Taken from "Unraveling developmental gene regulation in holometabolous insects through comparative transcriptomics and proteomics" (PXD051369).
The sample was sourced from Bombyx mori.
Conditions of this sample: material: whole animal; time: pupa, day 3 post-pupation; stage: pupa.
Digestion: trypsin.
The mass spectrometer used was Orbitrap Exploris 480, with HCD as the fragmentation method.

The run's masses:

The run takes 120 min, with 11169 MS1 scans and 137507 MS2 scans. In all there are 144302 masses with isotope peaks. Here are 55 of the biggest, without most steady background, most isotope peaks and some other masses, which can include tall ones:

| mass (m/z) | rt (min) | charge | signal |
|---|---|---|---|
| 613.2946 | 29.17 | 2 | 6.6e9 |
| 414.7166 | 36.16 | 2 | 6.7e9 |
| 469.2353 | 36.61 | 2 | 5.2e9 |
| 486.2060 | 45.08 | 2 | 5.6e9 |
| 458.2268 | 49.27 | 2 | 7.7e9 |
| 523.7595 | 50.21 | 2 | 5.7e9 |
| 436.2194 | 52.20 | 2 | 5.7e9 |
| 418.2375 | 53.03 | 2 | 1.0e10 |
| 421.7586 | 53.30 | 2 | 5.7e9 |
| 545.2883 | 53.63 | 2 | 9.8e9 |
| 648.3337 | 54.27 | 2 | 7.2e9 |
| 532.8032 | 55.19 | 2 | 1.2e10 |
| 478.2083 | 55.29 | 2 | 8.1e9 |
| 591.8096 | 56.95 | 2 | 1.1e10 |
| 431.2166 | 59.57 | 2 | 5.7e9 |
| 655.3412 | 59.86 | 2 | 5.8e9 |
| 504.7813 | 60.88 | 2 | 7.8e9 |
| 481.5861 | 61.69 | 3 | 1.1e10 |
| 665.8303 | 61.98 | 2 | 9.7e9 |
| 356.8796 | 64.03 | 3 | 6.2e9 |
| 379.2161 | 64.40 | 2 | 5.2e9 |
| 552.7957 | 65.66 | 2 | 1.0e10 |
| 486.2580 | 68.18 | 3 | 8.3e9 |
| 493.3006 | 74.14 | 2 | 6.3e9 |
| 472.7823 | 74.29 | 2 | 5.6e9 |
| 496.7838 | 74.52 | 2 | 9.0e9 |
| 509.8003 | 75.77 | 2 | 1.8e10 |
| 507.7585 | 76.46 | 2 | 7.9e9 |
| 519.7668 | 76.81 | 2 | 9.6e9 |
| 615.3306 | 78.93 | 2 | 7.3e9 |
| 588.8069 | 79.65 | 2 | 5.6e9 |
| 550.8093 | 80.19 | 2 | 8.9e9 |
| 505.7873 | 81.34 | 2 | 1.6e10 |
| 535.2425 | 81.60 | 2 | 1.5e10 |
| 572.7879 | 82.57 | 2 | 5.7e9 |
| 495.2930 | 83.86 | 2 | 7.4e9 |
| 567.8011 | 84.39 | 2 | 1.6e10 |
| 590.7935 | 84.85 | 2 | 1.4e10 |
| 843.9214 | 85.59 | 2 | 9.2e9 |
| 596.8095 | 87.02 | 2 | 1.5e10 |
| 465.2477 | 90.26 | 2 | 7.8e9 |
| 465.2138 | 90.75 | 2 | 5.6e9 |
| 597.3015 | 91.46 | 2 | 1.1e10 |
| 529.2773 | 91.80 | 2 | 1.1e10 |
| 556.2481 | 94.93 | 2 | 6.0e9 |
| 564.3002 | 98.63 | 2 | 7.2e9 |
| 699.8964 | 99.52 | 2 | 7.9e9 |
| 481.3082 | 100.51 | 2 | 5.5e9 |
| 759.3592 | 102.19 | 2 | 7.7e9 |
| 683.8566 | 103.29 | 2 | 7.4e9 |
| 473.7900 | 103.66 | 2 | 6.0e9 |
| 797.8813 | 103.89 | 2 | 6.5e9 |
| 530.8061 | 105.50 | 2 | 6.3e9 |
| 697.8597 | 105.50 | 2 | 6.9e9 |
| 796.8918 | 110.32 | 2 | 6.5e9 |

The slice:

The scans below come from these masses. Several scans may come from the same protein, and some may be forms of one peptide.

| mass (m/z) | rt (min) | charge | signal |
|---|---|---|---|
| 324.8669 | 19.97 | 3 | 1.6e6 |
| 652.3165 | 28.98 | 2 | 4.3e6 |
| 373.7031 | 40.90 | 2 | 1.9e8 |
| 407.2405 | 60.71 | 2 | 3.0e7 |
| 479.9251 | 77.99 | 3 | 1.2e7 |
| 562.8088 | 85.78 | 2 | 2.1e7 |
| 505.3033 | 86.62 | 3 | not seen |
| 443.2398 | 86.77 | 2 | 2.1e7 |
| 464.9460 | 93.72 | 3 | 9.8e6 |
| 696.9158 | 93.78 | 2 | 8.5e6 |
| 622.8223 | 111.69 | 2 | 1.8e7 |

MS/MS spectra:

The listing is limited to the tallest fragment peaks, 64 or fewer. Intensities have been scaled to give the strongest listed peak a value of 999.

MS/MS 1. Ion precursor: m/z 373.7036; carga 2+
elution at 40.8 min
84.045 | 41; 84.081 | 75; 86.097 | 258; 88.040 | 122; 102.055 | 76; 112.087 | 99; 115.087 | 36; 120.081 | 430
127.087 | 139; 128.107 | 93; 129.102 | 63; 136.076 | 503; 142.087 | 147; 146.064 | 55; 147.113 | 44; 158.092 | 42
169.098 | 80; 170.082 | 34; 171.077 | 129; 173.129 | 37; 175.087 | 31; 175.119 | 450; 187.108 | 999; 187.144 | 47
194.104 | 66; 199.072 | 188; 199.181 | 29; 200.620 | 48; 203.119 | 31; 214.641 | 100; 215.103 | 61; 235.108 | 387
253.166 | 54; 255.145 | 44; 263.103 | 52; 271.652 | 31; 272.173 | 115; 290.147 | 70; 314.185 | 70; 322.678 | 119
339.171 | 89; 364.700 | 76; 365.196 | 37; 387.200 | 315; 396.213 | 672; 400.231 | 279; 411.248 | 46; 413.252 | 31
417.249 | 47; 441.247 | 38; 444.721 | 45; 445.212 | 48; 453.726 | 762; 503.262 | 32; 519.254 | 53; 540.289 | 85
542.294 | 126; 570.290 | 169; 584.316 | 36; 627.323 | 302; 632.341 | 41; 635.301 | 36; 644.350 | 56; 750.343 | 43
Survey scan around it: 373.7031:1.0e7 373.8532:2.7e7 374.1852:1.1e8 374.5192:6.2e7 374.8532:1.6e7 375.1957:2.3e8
Ions assigned: no assignments
Candidate: none found

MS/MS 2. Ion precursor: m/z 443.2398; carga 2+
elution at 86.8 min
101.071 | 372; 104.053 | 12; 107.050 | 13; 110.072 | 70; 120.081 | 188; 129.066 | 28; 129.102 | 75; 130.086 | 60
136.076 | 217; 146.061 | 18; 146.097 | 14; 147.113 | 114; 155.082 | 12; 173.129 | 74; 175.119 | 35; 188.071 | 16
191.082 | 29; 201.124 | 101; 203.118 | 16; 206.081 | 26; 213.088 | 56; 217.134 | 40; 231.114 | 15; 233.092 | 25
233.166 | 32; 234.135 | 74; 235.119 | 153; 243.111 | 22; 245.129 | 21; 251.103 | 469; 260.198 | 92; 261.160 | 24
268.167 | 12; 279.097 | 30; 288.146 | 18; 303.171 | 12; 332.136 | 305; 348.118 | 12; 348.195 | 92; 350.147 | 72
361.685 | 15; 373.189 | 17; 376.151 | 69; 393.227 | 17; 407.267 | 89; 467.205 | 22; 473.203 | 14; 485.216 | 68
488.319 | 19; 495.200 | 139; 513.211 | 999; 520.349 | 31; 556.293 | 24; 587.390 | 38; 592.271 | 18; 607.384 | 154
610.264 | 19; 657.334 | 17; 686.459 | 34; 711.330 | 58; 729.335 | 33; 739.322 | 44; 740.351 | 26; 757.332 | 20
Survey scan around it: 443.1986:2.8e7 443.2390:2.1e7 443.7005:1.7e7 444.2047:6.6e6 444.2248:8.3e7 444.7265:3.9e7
Ions assigned: F immonium (120.081) | y1-H2O (129.102) | y1-NH3 (130.086) | Y immonium (136.076) | y1 (147.113) | a2 (251.103) | y2 (260.198) | b2 (279.097) | b3-H2O (348.118) | internal SIF (348.195) | y3 (407.267) | y4 (520.349) | y5 (607.384)
Candidate: DYSIFLK 0.99
From: Heat shock protein 75 kDa, mitochondrial (101737543, H9U397)

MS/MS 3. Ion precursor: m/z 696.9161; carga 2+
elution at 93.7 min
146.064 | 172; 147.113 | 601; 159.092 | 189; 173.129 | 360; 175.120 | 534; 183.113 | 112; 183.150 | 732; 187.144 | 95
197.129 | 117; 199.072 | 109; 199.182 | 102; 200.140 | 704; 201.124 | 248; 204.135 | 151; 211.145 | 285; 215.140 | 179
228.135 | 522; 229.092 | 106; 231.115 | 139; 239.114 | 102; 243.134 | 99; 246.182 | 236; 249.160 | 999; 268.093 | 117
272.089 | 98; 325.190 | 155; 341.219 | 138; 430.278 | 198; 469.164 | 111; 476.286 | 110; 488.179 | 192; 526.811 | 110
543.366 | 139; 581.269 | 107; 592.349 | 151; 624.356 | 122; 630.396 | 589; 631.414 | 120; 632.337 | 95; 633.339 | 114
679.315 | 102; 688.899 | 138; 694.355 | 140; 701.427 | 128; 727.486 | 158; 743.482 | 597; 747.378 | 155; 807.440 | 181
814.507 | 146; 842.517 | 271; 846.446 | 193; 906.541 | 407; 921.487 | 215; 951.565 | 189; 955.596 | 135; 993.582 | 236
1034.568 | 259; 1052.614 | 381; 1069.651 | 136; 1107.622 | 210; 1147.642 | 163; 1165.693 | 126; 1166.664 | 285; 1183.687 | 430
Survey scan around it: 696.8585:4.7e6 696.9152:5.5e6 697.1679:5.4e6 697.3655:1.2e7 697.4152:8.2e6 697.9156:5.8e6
Ions assigned: y1 (147.113) | a2 (200.140) | b2 (228.135) | y2 (246.182) | b3 (341.219) | y8(2+) (476.286) | y9(2+) (526.811) | y6 (701.427) | y7 (814.507) | b8 (921.487) | y8 (951.565) | b9 (1034.568) | y9 (1052.614) | b10 (1147.642) | y10 (1165.693)
Candidate: NLITHINDLLVK 0.99
From: Heat shock protein 75 kDa, mitochondrial (101737543, H9U397)

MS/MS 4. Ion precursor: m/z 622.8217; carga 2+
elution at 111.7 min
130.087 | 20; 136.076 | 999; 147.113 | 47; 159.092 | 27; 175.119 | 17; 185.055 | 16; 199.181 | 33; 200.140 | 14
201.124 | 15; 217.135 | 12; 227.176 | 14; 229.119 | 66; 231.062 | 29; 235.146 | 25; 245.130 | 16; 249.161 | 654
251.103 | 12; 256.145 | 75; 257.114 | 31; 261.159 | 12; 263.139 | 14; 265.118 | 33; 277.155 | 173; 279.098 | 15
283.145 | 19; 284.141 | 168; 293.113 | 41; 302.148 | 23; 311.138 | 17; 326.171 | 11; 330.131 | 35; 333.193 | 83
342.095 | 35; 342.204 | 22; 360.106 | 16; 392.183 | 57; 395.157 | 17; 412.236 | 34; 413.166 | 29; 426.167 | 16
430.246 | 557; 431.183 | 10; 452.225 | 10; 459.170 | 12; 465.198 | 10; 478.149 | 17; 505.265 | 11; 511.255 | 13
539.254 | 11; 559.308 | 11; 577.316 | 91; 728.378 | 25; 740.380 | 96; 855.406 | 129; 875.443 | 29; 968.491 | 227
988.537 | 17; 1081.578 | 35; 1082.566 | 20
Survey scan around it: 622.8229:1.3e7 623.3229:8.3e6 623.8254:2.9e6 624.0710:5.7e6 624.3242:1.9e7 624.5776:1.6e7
Ions assigned: y1-NH3 (130.087) | Y immonium (136.076) | y1 (147.113) | W immonium (159.092) | internal LL-CO (199.181) | internal LD-CO (201.124) | internal FP-CO (217.135) | internal LL (227.176) | internal LD (229.119) | internal FP (245.130) | a2 (249.161) | internal DY-CO (251.103) | internal PW-CO (256.145) | b2 (277.155) | internal DY (279.098) | internal YF-CO (283.145) | internal PW (284.141) | internal YF (311.138) | y2 (333.193) | internal LLD (342.204) | internal LDY (392.183) | y3-H2O (412.236) | internal DYF (426.167) | y3 (430.246) | b4 (505.265) | internal LDYF (539.254) | y4-H2O (559.308) | y4 (577.316) | y5 (740.380) | y6 (855.406) | y7 (968.491) | y8 (1081.578)
Candidate: YLLDYFPWK 0.99
From: TBC1 domain family member 15 (101746633, A0A8R2C7J6)

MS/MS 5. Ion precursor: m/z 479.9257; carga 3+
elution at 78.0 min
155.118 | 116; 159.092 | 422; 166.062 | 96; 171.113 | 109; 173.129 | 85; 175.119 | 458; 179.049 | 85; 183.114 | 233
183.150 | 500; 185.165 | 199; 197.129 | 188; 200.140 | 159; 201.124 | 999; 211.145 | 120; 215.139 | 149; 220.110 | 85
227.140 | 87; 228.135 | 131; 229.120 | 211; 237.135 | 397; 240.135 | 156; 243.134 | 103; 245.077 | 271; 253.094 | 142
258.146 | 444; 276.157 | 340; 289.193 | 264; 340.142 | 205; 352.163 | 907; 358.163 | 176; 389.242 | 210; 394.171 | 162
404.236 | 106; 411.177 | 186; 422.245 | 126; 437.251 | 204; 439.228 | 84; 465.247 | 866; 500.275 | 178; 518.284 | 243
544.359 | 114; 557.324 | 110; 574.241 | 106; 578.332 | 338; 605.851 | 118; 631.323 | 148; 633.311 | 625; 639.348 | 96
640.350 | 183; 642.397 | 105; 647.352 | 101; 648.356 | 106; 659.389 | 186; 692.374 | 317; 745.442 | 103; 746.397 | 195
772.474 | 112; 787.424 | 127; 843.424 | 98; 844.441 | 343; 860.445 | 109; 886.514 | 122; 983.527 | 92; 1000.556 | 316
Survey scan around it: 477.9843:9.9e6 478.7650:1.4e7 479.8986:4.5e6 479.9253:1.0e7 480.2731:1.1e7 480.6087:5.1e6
Ions assigned: b2 (237.135) | y2-H2O (258.146) | y2 (276.157) | b3 (352.163) | internal IDE (358.163) | y3 (389.242) | a4 (437.251) | b4 (465.247) | y4-H2O (500.275) | y4 (518.284) | b5 (578.332) | y5 (633.311) | b6 (692.374) | y6 (746.397) | y7 (860.445)
Candidate: VHDILNIDEIEK 0.99
From: Charged multivesicular body protein 6 (101744531, A0A8R1WRC5)

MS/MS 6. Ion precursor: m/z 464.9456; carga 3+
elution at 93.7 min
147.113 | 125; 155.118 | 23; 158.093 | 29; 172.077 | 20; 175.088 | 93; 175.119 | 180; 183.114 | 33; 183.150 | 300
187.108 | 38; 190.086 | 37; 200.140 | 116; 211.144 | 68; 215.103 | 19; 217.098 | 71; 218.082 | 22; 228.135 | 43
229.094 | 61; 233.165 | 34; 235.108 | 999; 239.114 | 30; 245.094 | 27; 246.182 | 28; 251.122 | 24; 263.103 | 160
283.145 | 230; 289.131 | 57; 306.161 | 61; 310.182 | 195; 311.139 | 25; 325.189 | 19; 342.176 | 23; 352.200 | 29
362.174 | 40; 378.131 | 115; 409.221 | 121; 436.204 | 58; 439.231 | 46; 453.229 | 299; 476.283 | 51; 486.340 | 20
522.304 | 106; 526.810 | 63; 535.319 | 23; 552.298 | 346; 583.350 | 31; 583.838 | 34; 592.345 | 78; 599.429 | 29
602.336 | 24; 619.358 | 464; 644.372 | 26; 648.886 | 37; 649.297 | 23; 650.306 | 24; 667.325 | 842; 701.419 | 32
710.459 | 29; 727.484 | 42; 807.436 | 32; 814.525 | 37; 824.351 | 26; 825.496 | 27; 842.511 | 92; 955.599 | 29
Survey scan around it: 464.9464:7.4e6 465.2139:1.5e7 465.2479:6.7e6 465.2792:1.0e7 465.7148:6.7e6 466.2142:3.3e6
Same neutral mass as scan 3, at another charge and at about the same time. The peaks in common include scan 3's b2, y1, y2, y6, y8(2+) and y9(2+).
Ions assigned: y1 (147.113) | a2 (200.140) | b2 (228.135) | y2 (246.182) | y8(2+) (476.283) | y9(2+) (526.810) | y10(2+) (583.350) | y6 (701.419)
Candidate: NLITHINDLLVK 0.90
From: Heat shock protein 75 kDa, mitochondrial (101737543, H9U397)
Probably co-isolated: DFDVFMR [z=2] - y1 (175.119) | b2 (263.103) | y2 (306.161) | b3 (378.131) | y3 (453.229) | y4 (552.298) | y5 (667.325)

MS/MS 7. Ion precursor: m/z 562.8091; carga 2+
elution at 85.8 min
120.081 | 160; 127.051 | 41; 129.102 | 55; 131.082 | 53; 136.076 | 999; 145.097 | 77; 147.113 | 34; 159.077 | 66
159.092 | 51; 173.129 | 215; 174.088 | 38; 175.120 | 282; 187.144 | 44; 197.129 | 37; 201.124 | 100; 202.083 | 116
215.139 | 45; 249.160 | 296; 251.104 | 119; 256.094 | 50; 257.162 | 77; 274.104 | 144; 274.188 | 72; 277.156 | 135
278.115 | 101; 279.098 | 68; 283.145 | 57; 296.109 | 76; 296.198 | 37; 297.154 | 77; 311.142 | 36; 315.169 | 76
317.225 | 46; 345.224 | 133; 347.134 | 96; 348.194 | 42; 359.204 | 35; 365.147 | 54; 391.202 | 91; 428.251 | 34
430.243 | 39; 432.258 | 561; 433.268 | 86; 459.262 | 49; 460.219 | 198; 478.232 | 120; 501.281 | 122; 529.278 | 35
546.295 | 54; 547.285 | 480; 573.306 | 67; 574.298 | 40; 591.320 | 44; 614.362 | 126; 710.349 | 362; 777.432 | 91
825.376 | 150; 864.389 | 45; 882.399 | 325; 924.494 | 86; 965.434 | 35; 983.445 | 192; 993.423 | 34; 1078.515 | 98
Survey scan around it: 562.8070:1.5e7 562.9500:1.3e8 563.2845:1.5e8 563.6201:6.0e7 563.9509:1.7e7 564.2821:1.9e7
Ions assigned: F immonium (120.081) | Y immonium (136.076) | a2 (173.129) | y1 (175.120) | b2 (201.124) | b3 (348.194) | y3 (359.204) | y4 (430.243) | y5 (501.281) | y6 (614.362) | y7 (777.432) | y8 (924.494)
Candidate: SIFYLAAPSR 0.99
From: Heat shock protein 75 kDa, mitochondrial (101737543, H9U397)
Probably co-isolated: LYNSILTGDYDSAVR [z=3] - y2 (274.188) | b2 (277.156) | y3 (345.224) | b3 (391.202) | y4 (432.258) | b4 (478.232) | y5 (547.285) | b5 (591.320) | y6 (710.349) | y7 (825.376) | y8 (882.399) | y9 (983.445)

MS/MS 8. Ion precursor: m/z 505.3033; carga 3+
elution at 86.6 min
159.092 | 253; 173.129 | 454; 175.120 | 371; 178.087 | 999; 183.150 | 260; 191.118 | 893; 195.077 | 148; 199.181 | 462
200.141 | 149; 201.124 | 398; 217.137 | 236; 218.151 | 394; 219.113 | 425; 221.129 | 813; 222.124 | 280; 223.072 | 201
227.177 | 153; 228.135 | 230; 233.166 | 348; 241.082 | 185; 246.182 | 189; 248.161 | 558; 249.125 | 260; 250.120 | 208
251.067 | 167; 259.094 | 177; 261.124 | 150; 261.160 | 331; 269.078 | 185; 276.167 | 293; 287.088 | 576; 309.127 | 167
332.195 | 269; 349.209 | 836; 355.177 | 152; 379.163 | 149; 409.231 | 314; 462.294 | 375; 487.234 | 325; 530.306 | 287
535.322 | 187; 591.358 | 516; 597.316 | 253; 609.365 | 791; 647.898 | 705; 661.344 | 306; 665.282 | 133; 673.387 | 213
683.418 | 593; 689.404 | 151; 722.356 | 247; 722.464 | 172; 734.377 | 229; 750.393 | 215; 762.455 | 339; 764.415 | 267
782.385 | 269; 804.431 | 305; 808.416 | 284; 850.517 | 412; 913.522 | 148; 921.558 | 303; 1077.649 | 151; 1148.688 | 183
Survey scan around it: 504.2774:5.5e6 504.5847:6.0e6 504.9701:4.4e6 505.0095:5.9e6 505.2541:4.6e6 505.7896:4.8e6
Ions assigned: a2 (191.118) | y2-H2O (200.141) | y2-NH3 (201.124) | y2 (218.151) | b2 (219.113) | b3 (332.195) | b10(2+) (591.358) | y11(2+) (647.898) | y12(2+) (683.418)
Candidate: FALLRPQLEINAK with an M+1 precursor 0.75
From: Heat shock protein 75 kDa, mitochondrial (101737543, H9U397), if the peptide is right

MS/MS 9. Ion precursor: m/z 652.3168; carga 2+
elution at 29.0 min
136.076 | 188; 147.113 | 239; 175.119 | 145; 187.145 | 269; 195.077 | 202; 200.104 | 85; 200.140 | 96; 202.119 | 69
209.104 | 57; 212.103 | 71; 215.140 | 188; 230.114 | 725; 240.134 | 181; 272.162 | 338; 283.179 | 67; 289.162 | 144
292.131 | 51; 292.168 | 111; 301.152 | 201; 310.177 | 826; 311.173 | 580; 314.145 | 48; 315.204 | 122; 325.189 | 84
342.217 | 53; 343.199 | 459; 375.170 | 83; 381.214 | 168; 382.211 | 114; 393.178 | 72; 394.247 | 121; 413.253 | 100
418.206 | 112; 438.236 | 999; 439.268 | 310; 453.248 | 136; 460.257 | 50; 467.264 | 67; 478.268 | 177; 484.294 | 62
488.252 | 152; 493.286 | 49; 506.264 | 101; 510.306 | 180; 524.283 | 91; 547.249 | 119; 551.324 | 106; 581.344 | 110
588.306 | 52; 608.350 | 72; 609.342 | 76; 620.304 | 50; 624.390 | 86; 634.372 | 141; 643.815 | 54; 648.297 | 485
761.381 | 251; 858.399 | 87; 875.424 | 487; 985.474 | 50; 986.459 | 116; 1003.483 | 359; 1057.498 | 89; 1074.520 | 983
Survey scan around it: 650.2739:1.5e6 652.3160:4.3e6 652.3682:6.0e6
Ions assigned: y1 (175.119) | a2 (202.119) | b2-H2O (212.103) | b2 (230.114) | y2 (289.162) | b3 (301.152) | internal AQN (314.145) | y3 (418.206) | y4 (547.249) | y5 (648.297) | y6 (761.381) | y7-NH3 (858.399) | y7 (875.424) | y8-H2O (985.474) | y8-NH3 (986.459) | y8 (1003.483) | y9-NH3 (1057.498) | y9 (1074.520)
Candidate: TQAQNLTEENR 0.99
From: Heat shock protein 75 kDa, mitochondrial (101737543, H9U397)

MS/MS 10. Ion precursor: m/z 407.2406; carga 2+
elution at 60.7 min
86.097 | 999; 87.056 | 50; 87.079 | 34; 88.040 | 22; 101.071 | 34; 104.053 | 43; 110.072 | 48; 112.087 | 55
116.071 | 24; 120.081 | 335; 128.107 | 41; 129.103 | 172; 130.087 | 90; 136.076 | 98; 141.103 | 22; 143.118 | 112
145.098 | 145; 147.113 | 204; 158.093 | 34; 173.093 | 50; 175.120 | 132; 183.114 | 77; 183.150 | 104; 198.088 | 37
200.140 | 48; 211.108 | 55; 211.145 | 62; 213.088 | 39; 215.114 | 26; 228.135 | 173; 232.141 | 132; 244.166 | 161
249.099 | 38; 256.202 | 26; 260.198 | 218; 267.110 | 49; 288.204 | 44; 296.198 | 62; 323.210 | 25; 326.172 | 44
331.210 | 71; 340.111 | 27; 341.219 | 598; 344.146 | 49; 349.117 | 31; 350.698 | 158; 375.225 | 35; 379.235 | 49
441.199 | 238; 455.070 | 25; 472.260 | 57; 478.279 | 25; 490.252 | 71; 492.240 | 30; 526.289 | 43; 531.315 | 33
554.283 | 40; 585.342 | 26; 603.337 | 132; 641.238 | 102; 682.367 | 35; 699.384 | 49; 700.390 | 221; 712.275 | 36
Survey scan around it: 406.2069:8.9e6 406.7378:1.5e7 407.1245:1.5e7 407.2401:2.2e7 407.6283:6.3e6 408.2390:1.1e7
Ions assigned: L/I immonium (86.097) | D immonium (88.040) | y1-H2O (129.103) | y1-NH3 (130.087) | y1 (147.113) | a2 (183.150) | b2 (211.145) | y2 (260.198) | internal PLD (326.172) | internal LDD (344.146) | y6(2+) (350.698) | y3 (375.225) | internal PLDD (441.199) | y4 (490.252) | a5 (526.289) | b5 (554.283) | y5 (603.337) | y6 (700.390)
Candidate: IPLDDLK 0.99
From: TBC1 domain family member 15 (101746633, A0A8R2C7J6)

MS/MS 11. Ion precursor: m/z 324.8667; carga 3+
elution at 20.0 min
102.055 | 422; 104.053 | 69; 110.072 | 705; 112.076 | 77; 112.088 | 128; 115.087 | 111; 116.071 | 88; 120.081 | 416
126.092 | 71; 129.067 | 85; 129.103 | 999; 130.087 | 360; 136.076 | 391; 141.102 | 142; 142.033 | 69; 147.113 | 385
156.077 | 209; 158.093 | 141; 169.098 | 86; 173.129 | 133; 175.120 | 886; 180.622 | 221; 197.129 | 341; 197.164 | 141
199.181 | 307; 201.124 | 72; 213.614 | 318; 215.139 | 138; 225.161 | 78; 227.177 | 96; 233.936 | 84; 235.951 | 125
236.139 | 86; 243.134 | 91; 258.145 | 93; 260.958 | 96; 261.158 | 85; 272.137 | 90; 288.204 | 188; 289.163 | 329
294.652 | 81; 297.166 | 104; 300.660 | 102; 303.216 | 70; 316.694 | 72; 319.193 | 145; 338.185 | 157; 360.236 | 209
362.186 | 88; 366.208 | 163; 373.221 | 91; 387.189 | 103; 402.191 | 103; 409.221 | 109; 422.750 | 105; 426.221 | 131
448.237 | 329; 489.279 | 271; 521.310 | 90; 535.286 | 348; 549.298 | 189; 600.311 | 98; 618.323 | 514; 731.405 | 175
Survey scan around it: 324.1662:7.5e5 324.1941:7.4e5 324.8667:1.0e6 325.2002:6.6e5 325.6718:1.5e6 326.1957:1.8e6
Ions assigned: E immonium (102.055) | R-NH3 immonium (112.088) | y1-NH3 (158.093) | y1 (175.120) | y3(2+) (180.622) | b2-NH3 (225.161) | y4-H2O(2+) (236.139) | y5-H2O(2+) (300.660) | y2 (303.216) | p-NH3(3+) (319.193) | y3 (360.236) | y6(2+) (366.208) | y7(2+) (422.750) | y4 (489.279) | y5-H2O (600.311) | y5 (618.323) | y6 (731.405)
Candidate: KLLEEGKR 0.99
From: Charged multivesicular body protein 6 (101744531, A0A8R1WRC5)

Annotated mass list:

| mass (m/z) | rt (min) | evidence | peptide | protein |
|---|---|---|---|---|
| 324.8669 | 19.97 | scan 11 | KLLEEGKR | Charged multivesicular body protein 6 (A0A8R1WRC5) |
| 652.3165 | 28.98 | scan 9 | TQAQNLTEENR | Heat shock protein 75 kDa, mitochondrial (H9U397) |
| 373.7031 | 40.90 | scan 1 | unknown | - |
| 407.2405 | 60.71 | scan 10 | IPLDDLK | TBC1 domain family member 15 (A0A8R2C7J6) |
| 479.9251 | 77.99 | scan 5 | VHDILNIDEIEK | Charged multivesicular body protein 6 (A0A8R1WRC5) |
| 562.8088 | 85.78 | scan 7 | SIFYLAAPSR | Heat shock protein 75 kDa, mitochondrial (H9U397) |
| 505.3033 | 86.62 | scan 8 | FALLRPQLEINAK with an M+1 precursor (uncertain) | Heat shock protein 75 kDa, mitochondrial (H9U397), if the peptide is right |
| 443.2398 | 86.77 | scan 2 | DYSIFLK | Heat shock protein 75 kDa, mitochondrial (H9U397) |
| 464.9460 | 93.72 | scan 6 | NLITHINDLLVK | Heat shock protein 75 kDa, mitochondrial (H9U397) |
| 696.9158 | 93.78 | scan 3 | NLITHINDLLVK | Heat shock protein 75 kDa, mitochondrial (H9U397) |
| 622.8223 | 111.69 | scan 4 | YLLDYFPWK | TBC1 domain family member 15 (A0A8R2C7J6) |

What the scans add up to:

- Scans 2, 3, 6, 7 and 9: 4 peptides of Heat shock protein 75 kDa, mitochondrial (101737543, H9U397). These scans cover residues 435-441, 488-497, 613-623 and 677-688 of its 693 residues. Scan 8 may belong here too.
- Scans 4 and 10: 2 peptides of TBC1 domain family member 15 (101746633, A0A8R2C7J6). These scans cover residues 103-109 and 321-329 of its 660 residues.
- Scans 5 and 11: 2 peptides of Charged multivesicular body protein 6 (101744531, A0A8R1WRC5). These scans cover residues 52-59 and 116-127 of its 206 residues.